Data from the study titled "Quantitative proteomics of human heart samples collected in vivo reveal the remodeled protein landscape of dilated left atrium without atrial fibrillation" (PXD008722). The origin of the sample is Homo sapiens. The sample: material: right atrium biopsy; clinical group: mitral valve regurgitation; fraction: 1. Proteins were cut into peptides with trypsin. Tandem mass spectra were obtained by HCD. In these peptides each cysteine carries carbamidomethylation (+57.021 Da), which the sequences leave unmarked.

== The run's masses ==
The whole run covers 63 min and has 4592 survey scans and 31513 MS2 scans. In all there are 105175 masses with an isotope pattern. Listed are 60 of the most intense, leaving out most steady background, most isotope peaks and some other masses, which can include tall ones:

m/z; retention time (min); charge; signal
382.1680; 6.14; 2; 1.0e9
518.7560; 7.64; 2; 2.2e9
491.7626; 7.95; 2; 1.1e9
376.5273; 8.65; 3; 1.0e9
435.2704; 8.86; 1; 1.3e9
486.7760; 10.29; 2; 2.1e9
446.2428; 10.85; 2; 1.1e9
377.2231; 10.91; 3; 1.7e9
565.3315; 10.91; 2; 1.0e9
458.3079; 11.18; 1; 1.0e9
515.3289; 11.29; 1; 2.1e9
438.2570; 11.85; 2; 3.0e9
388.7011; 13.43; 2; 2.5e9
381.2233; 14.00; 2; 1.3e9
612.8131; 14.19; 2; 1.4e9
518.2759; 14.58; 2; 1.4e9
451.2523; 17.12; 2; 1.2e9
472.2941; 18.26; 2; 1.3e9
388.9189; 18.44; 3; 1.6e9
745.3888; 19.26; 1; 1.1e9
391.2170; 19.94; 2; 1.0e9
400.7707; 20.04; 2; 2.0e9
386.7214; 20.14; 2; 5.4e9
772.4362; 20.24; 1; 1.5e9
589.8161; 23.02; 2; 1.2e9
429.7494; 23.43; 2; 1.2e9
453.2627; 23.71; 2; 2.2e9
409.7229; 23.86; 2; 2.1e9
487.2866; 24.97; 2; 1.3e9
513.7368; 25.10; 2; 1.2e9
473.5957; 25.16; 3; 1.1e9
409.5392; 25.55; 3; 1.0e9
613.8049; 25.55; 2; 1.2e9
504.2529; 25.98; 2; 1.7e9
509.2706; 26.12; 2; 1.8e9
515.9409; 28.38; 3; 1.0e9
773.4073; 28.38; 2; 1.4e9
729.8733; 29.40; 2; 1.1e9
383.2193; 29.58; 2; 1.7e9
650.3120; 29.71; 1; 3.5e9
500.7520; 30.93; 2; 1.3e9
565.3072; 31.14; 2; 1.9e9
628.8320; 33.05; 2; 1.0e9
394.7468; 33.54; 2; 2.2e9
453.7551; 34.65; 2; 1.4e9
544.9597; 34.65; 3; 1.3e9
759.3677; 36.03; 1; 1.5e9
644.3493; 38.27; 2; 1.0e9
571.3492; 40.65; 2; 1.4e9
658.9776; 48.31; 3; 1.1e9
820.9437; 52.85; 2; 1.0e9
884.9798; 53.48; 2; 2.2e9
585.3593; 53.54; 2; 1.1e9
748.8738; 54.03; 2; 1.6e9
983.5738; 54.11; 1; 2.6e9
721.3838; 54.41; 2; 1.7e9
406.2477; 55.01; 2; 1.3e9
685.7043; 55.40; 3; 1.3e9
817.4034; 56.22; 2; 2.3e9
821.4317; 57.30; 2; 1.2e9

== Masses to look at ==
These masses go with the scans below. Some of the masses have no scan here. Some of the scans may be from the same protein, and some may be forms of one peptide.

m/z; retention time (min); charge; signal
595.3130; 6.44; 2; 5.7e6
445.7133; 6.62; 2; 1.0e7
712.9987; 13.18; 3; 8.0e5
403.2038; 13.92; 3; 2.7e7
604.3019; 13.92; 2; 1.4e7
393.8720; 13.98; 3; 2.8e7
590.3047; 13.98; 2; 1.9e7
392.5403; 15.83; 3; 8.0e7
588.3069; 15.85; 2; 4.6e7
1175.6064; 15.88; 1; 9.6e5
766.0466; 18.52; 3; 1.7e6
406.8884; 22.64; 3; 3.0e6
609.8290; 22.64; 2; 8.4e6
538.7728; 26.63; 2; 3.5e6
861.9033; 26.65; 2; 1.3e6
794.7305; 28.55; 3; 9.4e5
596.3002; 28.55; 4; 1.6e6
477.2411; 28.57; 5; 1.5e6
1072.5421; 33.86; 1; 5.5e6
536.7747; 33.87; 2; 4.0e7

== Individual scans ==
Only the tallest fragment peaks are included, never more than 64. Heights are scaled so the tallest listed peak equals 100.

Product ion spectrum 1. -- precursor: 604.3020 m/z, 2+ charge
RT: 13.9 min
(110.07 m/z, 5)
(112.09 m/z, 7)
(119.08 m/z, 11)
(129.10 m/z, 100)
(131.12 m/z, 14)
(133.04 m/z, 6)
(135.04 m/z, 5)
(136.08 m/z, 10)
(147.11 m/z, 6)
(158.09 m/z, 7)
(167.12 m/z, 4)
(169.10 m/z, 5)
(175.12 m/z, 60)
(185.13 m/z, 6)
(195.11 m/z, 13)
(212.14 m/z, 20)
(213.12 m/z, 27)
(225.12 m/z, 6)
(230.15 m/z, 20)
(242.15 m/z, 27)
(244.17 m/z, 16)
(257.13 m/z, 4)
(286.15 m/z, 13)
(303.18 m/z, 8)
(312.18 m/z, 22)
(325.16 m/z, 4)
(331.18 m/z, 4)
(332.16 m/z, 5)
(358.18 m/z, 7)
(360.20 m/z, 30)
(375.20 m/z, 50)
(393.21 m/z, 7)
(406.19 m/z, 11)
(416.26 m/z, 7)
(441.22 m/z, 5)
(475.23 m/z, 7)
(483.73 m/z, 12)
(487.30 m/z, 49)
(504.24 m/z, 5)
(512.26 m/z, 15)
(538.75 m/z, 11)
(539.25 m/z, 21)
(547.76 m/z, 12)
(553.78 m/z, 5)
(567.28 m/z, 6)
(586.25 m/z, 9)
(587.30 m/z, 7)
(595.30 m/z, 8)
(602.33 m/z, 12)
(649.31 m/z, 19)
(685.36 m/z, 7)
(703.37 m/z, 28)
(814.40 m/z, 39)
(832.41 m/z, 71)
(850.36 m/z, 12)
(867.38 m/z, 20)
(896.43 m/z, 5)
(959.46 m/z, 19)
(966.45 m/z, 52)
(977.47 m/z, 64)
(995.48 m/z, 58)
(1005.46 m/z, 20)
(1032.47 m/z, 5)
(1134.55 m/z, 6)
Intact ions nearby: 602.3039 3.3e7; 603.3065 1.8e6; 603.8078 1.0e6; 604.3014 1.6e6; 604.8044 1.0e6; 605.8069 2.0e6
Top hit: IQVW[Dioxidation]HAEHR (highly likely)
Assigned peaks:
110.07 → Imm-H
112.09 → Imm-R-NH3
158.09 → y1-NH3
175.12 → y1
225.12 → b2-NH3
242.15 → b2
312.18 → y2
325.16 → y5 2+
441.22 → y3
483.73 → y7 2+
512.26 → y4
538.75 → y8-H2O 2+
539.25 → y8-NH3 2+
547.76 → y8 2+
595.30 → parent-H2O 2+
649.31 → y5
850.36 → y6-NH3
867.38 → y6
896.43 → b7
966.45 → y7

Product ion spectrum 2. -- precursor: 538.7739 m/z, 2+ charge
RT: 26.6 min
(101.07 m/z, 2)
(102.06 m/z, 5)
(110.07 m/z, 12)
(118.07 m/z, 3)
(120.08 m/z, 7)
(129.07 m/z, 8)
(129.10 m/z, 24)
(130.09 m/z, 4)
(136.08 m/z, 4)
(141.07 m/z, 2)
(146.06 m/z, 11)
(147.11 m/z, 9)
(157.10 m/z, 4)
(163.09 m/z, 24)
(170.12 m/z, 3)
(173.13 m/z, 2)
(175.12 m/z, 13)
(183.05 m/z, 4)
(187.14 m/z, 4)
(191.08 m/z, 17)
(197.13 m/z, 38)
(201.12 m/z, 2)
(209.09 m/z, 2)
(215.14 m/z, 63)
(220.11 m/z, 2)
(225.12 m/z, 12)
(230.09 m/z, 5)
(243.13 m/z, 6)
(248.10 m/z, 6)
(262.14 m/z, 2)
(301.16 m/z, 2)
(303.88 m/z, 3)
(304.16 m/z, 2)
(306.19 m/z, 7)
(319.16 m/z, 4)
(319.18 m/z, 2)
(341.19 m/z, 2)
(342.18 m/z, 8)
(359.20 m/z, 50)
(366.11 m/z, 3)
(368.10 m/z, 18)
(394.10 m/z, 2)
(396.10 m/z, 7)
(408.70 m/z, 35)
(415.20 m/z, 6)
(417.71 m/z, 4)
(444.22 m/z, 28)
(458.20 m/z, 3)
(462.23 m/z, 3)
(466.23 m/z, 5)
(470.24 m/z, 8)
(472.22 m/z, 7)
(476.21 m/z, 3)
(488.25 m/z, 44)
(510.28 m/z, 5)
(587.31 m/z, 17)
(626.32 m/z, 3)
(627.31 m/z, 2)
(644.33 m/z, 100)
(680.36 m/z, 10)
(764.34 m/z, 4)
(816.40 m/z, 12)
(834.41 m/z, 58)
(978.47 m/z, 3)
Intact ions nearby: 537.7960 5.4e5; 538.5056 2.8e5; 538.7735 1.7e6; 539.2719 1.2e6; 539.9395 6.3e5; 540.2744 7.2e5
Top hit: EIW[Trp->Kynurenin]GVEPSR (highly likely)
Assigned peaks:
102.06 → a1
129.10 → int GV-CO
157.10 → int GV
175.12 → y1
215.14 → a2
220.11 → int W[Trp->Kynurenin]G-CO
225.12 → b2-H2O
243.13 → b2
248.10 → int W[Trp->Kynurenin]G
304.16 → int IW[Trp->Kynurenin]
341.19 → y3-H2O
342.18 → y3-NH3
359.20 → y3
408.70 → y7-H2O 2+
415.20 → b3-H2O
417.71 → y7 2+
470.24 → y4-H2O
472.22 → b4-H2O
476.21 → int W[Trp->Kynurenin]GVE
488.25 → y4
587.31 → y5
626.32 → y6-H2O
627.31 → y6-NH3
644.33 → y6
816.40 → y7-H2O
834.41 → y7

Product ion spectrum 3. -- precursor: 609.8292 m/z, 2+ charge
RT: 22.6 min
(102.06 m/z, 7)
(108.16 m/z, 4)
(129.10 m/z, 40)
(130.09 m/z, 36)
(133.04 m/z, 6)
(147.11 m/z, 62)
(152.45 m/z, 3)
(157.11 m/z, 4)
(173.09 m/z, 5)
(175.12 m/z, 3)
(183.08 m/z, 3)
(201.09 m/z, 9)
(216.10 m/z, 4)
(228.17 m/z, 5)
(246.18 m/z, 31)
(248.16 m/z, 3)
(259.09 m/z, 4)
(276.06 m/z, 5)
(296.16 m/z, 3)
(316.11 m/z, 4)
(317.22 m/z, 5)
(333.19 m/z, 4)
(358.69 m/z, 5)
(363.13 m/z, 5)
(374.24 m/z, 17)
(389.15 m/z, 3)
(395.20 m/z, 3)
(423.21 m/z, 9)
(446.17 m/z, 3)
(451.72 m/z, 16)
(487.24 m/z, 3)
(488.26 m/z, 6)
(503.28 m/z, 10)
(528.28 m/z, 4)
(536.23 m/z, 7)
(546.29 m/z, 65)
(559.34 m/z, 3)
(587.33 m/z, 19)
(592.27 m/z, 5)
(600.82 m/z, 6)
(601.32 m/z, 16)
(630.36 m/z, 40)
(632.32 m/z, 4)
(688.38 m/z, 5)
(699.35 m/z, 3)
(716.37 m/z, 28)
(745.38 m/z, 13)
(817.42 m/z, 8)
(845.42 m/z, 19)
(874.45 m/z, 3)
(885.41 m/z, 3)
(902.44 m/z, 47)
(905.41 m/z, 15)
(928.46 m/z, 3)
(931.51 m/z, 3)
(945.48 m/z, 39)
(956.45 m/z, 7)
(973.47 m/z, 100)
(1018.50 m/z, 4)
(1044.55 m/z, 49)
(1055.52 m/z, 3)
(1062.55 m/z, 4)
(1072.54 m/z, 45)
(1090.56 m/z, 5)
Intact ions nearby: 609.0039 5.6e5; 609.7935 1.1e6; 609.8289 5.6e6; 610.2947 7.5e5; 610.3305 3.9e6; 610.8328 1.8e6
Top hit: RMSLVEEGAVK (almost certain)
Assigned peaks:
102.06 → Imm-E
129.10 → y1-H2O
130.09 → y1-NH3
147.11 → y1
228.17 → y2-H2O
246.18 → y2
259.09 → int EE
316.11 → int EEG
317.22 → y3
358.69 → b6 2+
374.24 → y4
423.21 → b7 2+
451.72 → b8 2+
487.24 → b9 2+
488.26 → b4
503.28 → y5
559.34 → a5
587.33 → b5
600.82 → parent-H2O 2+
601.32 → parent-NH3 2+
632.32 → y6
688.38 → a6
699.35 → b6-NH3
716.37 → b6
817.42 → a7
845.42 → b7
874.45 → a8
885.41 → b8-NH3
902.44 → b8
931.51 → y9
945.48 → a9
956.45 → b9-NH3
973.47 → b9
1044.55 → a10
1055.52 → b10-NH3
1062.55 → y10
1072.54 → b10

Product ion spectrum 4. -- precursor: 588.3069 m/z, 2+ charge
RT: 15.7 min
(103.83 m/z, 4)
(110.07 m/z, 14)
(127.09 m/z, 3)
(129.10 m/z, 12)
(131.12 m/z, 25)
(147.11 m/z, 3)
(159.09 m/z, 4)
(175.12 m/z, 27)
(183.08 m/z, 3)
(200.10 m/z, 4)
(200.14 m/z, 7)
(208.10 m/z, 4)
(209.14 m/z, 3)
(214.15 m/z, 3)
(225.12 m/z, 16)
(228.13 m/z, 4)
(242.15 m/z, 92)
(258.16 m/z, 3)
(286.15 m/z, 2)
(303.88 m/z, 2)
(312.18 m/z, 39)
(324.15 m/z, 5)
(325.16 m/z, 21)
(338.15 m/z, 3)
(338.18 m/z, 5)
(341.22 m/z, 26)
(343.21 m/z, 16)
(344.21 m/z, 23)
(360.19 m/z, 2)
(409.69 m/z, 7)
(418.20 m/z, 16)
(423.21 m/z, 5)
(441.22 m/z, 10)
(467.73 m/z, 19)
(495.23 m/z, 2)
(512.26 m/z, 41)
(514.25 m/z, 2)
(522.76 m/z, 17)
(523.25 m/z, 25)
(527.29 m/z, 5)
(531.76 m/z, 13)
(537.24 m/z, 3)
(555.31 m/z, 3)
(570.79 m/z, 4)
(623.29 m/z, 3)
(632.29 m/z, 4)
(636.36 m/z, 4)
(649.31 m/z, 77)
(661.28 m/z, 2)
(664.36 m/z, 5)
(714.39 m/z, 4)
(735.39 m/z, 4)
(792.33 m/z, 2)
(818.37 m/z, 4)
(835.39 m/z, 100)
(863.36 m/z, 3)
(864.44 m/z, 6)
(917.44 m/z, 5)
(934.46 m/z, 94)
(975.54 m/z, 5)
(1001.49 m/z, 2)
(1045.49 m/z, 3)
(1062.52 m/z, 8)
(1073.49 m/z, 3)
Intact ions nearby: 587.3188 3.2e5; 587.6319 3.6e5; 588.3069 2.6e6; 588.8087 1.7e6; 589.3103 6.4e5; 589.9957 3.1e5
Relative to scan 1, this peptide measures about 31.99 Da lighter. Recurring here: that scan's b2, y1, y2, y3, y4, y5 and y5 2+. Shifted by that mass, divided by the ion's charge: scan 1's b7 to 864.44, y6 to 835.39, y7 to 934.46, y7 2+ to 467.73, y8 2+ to 531.76.
Top hit: IQVWHAEHR (almost certain)
Assigned peaks:
110.07 → Imm-H
159.09 → Imm-W
175.12 → y1
200.14 → int QV-CO
214.15 → a2
225.12 → b2-NH3
228.13 → int QV
242.15 → b2
258.16 → int VW-CO
286.15 → int VW
312.18 → y2
324.15 → int WH
325.16 → y5 2+
338.15 → int HAE
341.22 → b3
409.69 → y6-NH3 2+
418.20 → y6 2+
423.21 → y3-H2O
441.22 → y3
467.73 → y7 2+
495.23 → y4-NH3
512.26 → y4
522.76 → y8-H2O 2+
523.25 → y8-NH3 2+
527.29 → b4
531.76 → y8 2+
632.29 → y5-NH3
636.36 → a5
649.31 → y5
664.36 → b5
735.39 → b6
818.37 → y6-NH3
835.39 → y6
864.44 → b7
917.44 → y7-NH3
934.46 → y7
1001.49 → b8
1045.49 → y8-NH3
1062.52 → y8

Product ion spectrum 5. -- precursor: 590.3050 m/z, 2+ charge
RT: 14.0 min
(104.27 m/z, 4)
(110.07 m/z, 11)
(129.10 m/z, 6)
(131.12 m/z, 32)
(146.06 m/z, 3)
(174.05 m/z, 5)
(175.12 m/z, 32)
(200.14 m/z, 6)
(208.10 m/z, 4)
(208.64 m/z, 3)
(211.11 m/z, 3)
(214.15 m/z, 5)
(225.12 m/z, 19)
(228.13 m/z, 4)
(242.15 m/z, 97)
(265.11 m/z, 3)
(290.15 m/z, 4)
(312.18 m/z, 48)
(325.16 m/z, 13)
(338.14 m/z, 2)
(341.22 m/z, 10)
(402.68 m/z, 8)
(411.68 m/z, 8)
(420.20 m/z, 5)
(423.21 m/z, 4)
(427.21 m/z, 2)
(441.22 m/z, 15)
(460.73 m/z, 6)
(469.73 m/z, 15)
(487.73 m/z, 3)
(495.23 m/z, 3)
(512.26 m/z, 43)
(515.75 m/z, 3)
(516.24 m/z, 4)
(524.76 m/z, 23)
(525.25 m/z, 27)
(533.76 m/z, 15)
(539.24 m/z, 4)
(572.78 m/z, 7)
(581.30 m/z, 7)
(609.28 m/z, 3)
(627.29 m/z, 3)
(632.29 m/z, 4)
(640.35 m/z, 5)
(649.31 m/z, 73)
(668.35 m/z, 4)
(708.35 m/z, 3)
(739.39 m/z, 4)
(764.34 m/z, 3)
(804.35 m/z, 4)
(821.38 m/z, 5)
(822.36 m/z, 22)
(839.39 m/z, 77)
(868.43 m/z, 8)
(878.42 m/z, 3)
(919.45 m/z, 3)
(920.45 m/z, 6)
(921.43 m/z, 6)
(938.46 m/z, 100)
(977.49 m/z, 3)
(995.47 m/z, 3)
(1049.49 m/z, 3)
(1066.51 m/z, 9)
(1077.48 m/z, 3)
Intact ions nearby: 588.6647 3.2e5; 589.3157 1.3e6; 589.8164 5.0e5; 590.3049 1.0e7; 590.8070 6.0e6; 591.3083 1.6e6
Compared with scan 4, this peptide measures about 4.00 Da heavier. Shared peaks include that scan's b2, b3, y1, y2, y3, y4, y5 and y5 2+. Moved by the same mass, divided by the ion's charge: scan 4's b5 to 668.35, b6 to 739.39, b7 to 868.43, y6 to 839.39, y6 2+ to 420.20.
Top hit: IQVW[Trp->Kynurenin]HAEHR (highly likely)
Assigned peaks:
110.07 → Imm-H
175.12 → y1
200.14 → int QV-CO
214.15 → a2
225.12 → b2-NH3
228.13 → int QV
242.15 → b2
290.15 → int VW[Trp->Kynurenin]
312.18 → y2
325.16 → y5 2+
338.14 → int HAE
341.22 → b3
411.68 → y6-NH3 2+
420.20 → y6 2+
423.21 → y3-H2O
427.21 → int VW[Trp->Kynurenin]H
441.22 → y3
460.73 → y7-H2O 2+
469.73 → y7 2+
495.23 → y4-NH3
512.26 → y4
524.76 → y8-H2O 2+
525.25 → y8-NH3 2+
533.76 → y8 2+
581.30 → parent-H2O 2+
632.29 → y5-NH3
640.35 → a5
649.31 → y5
668.35 → b5
739.39 → b6
821.38 → y6-H2O
822.36 → y6-NH3
839.39 → y6
868.43 → b7
920.45 → y7-H2O
921.43 → y7-NH3
938.46 → y7
1049.49 → y8-NH3
1066.51 → y8

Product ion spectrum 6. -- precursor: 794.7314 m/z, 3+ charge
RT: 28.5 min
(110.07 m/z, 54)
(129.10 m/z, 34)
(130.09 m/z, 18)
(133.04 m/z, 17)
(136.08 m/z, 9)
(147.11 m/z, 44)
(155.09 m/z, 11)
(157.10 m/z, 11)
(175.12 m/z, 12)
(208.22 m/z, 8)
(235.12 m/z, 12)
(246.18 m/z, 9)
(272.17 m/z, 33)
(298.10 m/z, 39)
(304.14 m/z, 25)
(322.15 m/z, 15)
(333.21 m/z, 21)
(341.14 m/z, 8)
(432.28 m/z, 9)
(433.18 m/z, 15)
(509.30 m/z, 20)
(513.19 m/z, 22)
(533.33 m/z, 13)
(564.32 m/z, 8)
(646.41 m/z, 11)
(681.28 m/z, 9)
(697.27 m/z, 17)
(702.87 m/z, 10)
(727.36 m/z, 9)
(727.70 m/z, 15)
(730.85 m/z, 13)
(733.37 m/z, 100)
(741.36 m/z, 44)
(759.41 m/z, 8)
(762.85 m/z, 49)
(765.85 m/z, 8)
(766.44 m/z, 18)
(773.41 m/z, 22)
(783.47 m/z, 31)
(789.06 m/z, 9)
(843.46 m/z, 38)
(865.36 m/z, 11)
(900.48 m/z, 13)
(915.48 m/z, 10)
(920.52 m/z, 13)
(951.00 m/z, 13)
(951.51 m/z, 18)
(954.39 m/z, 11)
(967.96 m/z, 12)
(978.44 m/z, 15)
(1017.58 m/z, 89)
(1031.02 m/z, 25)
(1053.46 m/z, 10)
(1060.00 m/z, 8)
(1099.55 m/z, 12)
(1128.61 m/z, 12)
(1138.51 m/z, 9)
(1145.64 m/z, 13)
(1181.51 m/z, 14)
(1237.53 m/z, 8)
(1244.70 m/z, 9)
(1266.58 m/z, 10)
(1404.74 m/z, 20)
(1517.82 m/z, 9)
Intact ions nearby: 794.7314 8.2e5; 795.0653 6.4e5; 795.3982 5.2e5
Top hit: SPHCTNPALCVQPHHITVSVK (almost certain)
Assigned peaks:
110.07 → Imm-H
129.10 → y1-H2O
130.09 → y1-NH3
133.04 → Imm-C(cam)
147.11 → y1
157.10 → a2
235.12 → int PH
246.18 → y2
298.10 → int HC
304.14 → b3-H2O
322.15 → b3
333.21 → y3
432.28 → y4
433.18 → b8 2+
509.30 → y9 2+
513.19 → int HCTN
533.33 → y5
564.32 → y10-H2O 2+
646.41 → y6
697.27 → b6
702.87 → y12 2+
733.37 → y19 3+
759.41 → y13 2+
766.44 → y7-NH3
783.47 → y7
789.06 → parent-NH3 3+
843.46 → y15 2+
865.36 → b8
900.48 → y16 2+
920.52 → y8
951.00 → y17 2+
951.51 → y17 2+ M+1
978.44 → b9
1017.58 → y9
1031.02 → y18 2+
1060.00 → b19-H2O 2+
1099.55 → y19 2+
1128.61 → y10-NH3
1145.64 → y10
1237.53 → b11
1244.70 → y11
1404.74 → y12
1517.82 → y13

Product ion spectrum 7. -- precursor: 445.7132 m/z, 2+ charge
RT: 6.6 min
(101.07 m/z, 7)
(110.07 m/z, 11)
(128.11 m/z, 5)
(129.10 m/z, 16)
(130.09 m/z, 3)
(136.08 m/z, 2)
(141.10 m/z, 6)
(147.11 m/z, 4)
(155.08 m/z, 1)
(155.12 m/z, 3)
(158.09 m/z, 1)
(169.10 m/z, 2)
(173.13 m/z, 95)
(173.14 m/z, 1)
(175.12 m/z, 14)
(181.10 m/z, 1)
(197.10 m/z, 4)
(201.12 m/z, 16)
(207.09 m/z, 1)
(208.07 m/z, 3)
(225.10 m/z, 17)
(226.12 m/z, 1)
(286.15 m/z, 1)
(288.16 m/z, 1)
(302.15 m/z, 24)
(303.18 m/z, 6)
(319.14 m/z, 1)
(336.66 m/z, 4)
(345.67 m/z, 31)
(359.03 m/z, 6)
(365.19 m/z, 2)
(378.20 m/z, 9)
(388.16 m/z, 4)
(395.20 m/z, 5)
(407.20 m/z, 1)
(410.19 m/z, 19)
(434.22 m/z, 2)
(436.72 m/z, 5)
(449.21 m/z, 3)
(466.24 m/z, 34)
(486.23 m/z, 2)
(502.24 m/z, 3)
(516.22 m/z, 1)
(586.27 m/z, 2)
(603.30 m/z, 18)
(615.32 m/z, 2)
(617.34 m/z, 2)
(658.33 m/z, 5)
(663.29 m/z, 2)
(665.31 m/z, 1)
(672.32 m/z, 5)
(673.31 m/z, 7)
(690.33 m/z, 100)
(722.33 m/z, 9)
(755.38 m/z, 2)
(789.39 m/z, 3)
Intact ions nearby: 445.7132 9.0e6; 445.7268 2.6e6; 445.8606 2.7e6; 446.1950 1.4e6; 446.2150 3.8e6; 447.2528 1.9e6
Top hit: APGYHM[Oxidation]AK (highly likely)
Assigned peaks:
110.07 → Imm-H
129.10 → y1-H2O
130.09 → y1-NH3
136.08 → Imm-Y
141.10 → a2
147.11 → y1
169.10 → b2
201.12 → y2-NH3
226.12 → b3
365.19 → y3
378.20 → y7-CH4SO 2+
410.19 → y7 2+
502.24 → y4
658.33 → y6-CH4SO
665.31 → y5
722.33 → y6
755.38 → y7-CH4SO

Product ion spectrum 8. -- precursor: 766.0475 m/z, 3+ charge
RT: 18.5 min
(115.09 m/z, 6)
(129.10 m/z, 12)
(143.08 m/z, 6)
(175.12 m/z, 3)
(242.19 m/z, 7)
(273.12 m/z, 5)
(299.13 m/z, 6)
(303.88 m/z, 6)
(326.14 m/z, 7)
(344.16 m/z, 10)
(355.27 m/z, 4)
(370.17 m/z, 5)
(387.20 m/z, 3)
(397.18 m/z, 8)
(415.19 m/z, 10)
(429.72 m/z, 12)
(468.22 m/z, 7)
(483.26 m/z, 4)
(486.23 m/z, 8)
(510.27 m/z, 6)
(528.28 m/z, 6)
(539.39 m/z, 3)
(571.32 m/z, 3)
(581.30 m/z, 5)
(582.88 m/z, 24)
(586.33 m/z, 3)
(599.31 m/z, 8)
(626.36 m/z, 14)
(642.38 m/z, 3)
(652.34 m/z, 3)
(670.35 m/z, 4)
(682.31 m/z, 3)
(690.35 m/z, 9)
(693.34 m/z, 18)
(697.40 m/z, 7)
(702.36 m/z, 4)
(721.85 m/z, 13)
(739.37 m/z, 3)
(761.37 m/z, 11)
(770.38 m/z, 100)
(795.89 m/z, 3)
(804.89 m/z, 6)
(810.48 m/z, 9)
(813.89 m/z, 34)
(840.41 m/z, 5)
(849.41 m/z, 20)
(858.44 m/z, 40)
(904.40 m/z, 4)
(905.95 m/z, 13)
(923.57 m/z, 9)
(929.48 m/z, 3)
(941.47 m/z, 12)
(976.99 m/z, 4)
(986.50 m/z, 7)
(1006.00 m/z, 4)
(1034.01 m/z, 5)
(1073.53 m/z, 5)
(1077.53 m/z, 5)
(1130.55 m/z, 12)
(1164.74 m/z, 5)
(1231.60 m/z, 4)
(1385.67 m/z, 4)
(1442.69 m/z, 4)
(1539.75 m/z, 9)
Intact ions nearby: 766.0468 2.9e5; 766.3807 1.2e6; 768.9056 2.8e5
Top hit: AASGGAALASPGPGTGSGAPAGSGGKER (almost certain)
Assigned peaks:
115.09 → a2
143.08 → b2
175.12 → y1
273.12 → int ASGG
326.14 → b5-H2O
344.16 → b5
370.17 → int PAGSG
387.20 → a6
397.18 → b6-H2O
415.19 → b6
429.72 → y9 2+
468.22 → b7-H2O
486.23 → b7
571.32 → a8
581.30 → b8-H2O
599.31 → b8
652.34 → b9-H2O
670.35 → b9
690.35 → y7
693.34 → y16 2+
721.85 → y17 2+
739.37 → b10-H2O
761.37 → y18-H2O 2+
770.38 → y18 2+
804.89 → y19-H2O 2+
813.89 → y19 2+
840.41 → y20-H2O 2+
849.41 → y20 2+
858.44 → y9
905.95 → y21 2+
929.48 → y10
941.47 → y22 2+
976.99 → y23 2+
986.50 → y11
1034.01 → y25 2+
1073.53 → y12
1077.53 → y26 2+
1130.55 → y13
1231.60 → y14
1385.67 → y16
1442.69 → y17
1539.75 → y18

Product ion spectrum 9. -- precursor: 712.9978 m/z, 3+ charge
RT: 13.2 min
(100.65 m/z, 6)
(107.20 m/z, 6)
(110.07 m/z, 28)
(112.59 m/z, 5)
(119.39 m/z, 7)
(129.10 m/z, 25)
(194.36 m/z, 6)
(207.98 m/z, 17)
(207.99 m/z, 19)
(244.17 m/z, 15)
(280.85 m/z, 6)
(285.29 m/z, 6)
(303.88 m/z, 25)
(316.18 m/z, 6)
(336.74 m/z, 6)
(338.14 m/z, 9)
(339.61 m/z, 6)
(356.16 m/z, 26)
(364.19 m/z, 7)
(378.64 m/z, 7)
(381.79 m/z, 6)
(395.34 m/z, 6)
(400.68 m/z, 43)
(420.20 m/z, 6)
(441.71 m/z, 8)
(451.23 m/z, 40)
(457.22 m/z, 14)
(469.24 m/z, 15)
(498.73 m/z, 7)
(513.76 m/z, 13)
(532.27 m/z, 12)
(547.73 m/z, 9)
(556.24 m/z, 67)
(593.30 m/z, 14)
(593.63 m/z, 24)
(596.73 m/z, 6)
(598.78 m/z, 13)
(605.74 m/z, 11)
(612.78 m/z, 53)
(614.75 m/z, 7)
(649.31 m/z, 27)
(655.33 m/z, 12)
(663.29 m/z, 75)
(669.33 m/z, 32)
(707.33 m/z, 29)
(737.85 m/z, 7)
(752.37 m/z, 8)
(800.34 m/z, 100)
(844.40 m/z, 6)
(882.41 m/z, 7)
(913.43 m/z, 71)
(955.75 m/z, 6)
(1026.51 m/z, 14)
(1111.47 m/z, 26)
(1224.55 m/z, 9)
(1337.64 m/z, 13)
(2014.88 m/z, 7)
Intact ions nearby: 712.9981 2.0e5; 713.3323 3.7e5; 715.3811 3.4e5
Top hit: DEN[Deamidated]KRTHNDIIHNENMR (more likely than not)
Assigned peaks:
110.07 → Imm-H
400.68 → y6 2+
420.20 → y3
441.71 → b7 2+
457.22 → y7 2+
498.73 → b8 2+
513.76 → y8 2+
547.73 → b9-NH3 2+
556.24 → b9 2+
593.30 → y14 3+
593.63 → y14 3+ M+1
612.78 → b10 2+
663.29 → y5
669.33 → b11 2+
707.33 → parent-NH3 3+
737.85 → b12 2+
800.34 → y6
882.41 → b7
913.43 → y7
1026.51 → y8
1111.47 → b9
1224.55 → b10
1337.64 → b11

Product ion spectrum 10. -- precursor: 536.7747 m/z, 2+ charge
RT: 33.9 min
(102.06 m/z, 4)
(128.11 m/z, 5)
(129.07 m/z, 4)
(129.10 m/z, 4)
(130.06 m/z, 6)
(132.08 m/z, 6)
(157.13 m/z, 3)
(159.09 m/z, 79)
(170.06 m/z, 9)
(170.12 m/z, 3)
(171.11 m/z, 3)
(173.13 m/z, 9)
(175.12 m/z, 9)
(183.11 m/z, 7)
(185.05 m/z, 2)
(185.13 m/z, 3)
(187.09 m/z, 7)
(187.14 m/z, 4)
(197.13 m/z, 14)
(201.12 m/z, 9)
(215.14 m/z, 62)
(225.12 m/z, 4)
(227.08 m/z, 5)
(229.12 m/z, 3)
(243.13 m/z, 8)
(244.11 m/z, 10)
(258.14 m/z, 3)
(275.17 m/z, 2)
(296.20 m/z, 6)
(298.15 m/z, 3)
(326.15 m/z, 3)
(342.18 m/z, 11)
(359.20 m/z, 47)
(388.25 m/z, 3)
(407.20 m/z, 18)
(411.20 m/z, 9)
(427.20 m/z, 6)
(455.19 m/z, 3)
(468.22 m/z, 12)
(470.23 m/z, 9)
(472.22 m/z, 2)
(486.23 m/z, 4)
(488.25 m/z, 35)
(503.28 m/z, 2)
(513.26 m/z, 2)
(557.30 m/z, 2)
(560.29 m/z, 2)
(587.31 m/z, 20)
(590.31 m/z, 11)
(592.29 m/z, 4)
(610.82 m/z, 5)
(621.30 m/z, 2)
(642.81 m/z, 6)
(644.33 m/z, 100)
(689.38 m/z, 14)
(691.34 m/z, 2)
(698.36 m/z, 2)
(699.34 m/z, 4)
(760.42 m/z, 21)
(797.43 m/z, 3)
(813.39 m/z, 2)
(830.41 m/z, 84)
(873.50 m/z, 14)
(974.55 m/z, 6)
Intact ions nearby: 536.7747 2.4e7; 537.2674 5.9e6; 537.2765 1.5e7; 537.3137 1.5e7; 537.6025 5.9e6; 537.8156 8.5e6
Compared with scan 2, this peptide measures about 4.00 Da lighter. The peaks in common include scan 2's b2, y1, y3, y4, y5 and y6. Moved by the same mass: scan 2's y7 to 830.41.
Top hit: EIWGVEPSR (almost certain)
Assigned peaks:
102.06 → a1
159.09 → Imm-W
175.12 → y1
201.12 → int VE-CO
215.14 → a2
225.12 → b2-H2O
229.12 → int VE
243.13 → b2
244.11 → int WG
342.18 → y3-NH3
359.20 → y3
407.20 → y7-NH3 2+
411.20 → b3-H2O
468.22 → b4-H2O
470.23 → y4-H2O
472.22 → int WGVE
486.23 → b4
488.25 → y4
587.31 → y5
644.33 → y6
813.39 → y7-NH3
830.41 → y7

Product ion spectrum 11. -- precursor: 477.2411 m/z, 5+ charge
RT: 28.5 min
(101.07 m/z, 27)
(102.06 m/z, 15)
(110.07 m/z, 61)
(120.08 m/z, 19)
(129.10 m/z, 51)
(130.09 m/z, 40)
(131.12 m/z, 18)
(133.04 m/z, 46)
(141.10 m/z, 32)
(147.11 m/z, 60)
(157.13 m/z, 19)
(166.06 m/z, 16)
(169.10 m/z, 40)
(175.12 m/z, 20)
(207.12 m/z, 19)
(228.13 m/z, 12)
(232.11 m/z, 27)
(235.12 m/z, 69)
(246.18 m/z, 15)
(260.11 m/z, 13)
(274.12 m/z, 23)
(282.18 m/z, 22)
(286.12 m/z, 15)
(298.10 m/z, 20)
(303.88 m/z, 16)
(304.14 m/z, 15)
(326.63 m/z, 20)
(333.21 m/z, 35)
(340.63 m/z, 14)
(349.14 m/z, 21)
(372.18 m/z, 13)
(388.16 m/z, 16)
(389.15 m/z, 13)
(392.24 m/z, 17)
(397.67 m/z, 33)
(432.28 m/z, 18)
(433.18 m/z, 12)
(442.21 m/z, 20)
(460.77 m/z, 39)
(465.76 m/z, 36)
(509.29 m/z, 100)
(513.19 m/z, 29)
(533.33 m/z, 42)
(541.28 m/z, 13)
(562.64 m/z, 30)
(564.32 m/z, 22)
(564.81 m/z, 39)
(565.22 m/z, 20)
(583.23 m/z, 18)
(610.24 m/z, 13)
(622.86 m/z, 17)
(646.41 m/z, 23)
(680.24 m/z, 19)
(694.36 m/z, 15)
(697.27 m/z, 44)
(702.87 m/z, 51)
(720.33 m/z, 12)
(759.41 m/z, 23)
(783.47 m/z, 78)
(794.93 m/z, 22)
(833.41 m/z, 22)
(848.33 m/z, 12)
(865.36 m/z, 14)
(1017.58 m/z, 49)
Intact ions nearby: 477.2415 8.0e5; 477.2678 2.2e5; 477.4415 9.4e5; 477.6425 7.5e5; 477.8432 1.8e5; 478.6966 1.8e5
The same neutral mass as scan 6, in a different charge state and at about the same time. The peaks in common include scan 6's y4, y5, y6, y7, y9, y9 2+, y12 2+ and y13 2+.
Top hit: SPHCTNPALCVQPHHITVSVK (almost certain)
Assigned peaks:
101.07 → Imm-Q
110.07 → Imm-H
129.10 → y1-H2O
130.09 → y1-NH3
133.04 → Imm-C(cam)
141.10 → int PA-CO
147.11 → y1
169.10 → int PA
207.12 → int PH-CO
228.13 → int VQ
232.11 → int CV-CO
235.12 → int PH
246.18 → y2
260.11 → int CV
274.12 → int LC
282.18 → int PAL
298.10 → int HC
304.14 → b3-H2O
333.21 → y3
340.63 → b6-NH3 2+
349.14 → b6 2+
372.18 → int PHH
388.16 → int CVQ
389.15 → b7-NH3 2+
392.24 → y7 2+
397.67 → b7 2+
432.28 → y4
433.18 → b8 2+
442.21 → int PALC
460.77 → y8 2+
509.29 → y9 2+
513.19 → int HCTN
533.33 → y5
541.28 → int PALCV
562.64 → y15 3+
564.32 → y10-H2O 2+
564.81 → y10-NH3 2+
565.22 → b5-H2O
583.23 → b5
610.24 → int PHCTN
622.86 → y11 2+
646.41 → y6
680.24 → b6-NH3
694.36 → y12-NH3 2+
697.27 → b6
702.87 → y12 2+
759.41 → y13 2+
783.47 → y7
794.93 → y14 2+
848.33 → b8-NH3
865.36 → b8
1017.58 → y9

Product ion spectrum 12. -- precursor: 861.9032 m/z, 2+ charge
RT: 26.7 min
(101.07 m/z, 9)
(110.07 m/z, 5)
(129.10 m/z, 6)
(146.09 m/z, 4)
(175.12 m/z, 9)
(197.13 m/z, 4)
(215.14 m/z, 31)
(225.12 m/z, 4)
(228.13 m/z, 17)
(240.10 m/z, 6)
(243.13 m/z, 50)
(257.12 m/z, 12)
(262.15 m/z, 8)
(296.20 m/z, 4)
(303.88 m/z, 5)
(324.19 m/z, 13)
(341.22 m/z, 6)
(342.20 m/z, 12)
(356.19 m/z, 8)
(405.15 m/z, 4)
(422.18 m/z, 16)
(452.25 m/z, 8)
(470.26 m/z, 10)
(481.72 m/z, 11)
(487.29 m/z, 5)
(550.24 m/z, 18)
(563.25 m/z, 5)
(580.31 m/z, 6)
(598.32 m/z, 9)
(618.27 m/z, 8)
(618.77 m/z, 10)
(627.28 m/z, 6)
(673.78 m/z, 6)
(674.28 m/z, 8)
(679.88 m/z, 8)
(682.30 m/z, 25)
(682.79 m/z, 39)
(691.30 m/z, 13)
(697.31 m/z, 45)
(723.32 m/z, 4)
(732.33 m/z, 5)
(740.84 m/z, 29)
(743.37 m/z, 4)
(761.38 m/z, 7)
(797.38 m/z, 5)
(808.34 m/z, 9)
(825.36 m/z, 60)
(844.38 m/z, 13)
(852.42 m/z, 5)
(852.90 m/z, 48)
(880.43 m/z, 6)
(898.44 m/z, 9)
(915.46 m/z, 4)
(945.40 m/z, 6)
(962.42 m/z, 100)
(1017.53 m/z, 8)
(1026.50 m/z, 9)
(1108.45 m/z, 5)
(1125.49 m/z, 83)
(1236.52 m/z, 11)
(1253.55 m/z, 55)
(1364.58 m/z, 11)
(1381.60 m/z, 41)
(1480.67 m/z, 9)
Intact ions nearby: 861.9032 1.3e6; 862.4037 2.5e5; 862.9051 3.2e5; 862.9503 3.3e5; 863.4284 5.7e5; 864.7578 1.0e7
Top hit: ELVQQYHQFQCSR (almost certain)
Assigned peaks:
101.07 → Imm-Q
110.07 → Imm-H
175.12 → y1
215.14 → a2
225.12 → b2-H2O
228.13 → int VQ
243.13 → b2
257.12 → int QQ
262.15 → y2
324.19 → b3-H2O
341.22 → int LVQ
342.20 → b3
356.19 → int VQQ
405.15 → y3-NH3
422.18 → y3
452.25 → b4-H2O
470.26 → b4
481.72 → y7 2+
550.24 → y4
563.25 → y8 2+
580.31 → b5-H2O
598.32 → b5
618.27 → y9-H2O 2+
618.77 → y9-NH3 2+
627.28 → y9 2+
682.30 → y10-H2O 2+
682.79 → y10-NH3 2+
691.30 → y10 2+
697.31 → y5
732.33 → y11-NH3 2+
740.84 → y11 2+
743.37 → b6-H2O
761.38 → b6
797.38 → y12 2+
808.34 → y6-NH3
825.36 → y6
852.90 → parent-H2O 2+
880.43 → b7-H2O
898.44 → b7
945.40 → y7-NH3
962.42 → y7
1026.50 → b8
1108.45 → y8-NH3
1125.49 → y8
1236.52 → y9-NH3
1253.55 → y9
1364.58 → y10-NH3
1381.60 → y10
1480.67 → y11

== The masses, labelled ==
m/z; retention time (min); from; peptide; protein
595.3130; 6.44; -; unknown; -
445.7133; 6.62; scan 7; APGYHM[Oxidation]AK; PYGM (or a close relative)
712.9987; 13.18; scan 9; DEN[Deamidated]KRTHNDIIHNENMR (uncertain); EZR, if the peptide is right
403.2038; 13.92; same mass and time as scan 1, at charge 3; IQVW[Dioxidation]HAEHR; EZR
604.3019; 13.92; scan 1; IQVW[Dioxidation]HAEHR; EZR
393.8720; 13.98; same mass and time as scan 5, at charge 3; IQVW[Trp->Kynurenin]HAEHR; EZR
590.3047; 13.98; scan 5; IQVW[Trp->Kynurenin]HAEHR; EZR
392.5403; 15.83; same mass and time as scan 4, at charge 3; IQVWHAEHR; EZR
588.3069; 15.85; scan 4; IQVWHAEHR; EZR
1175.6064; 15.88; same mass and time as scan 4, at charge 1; IQVWHAEHR; EZR
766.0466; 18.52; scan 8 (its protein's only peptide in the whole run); AASGGAALASPGPGTGSGAPAGSGGKER; RASIP1 (rests on one peptide)
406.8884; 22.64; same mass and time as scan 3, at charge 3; RMSLVEEGAVK; PYGM
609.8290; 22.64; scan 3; RMSLVEEGAVK; PYGM
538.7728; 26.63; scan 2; EIW[Trp->Kynurenin]GVEPSR; PYGM
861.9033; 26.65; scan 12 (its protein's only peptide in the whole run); ELVQQYHQFQCSR; BABAM2 (rests on one peptide)
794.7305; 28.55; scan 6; SPHCTNPALCVQPHHITVSVK; NFIB
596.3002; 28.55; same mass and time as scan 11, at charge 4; SPHCTNPALCVQPHHITVSVK; NFIB
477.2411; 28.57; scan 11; SPHCTNPALCVQPHHITVSVK; NFIB
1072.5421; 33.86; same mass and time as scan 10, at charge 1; EIWGVEPSR; PYGM
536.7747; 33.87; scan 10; EIWGVEPSR; PYGM

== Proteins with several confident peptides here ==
- Scans 2, 3, 7 and 10: 3 peptides of Glycogen phosphorylase, muscle form (PYGM, P11217). These scans cover residues 428-438, 611-618 and 824-832 of its 842 residues. 1 of the peptides could also come from a close relative.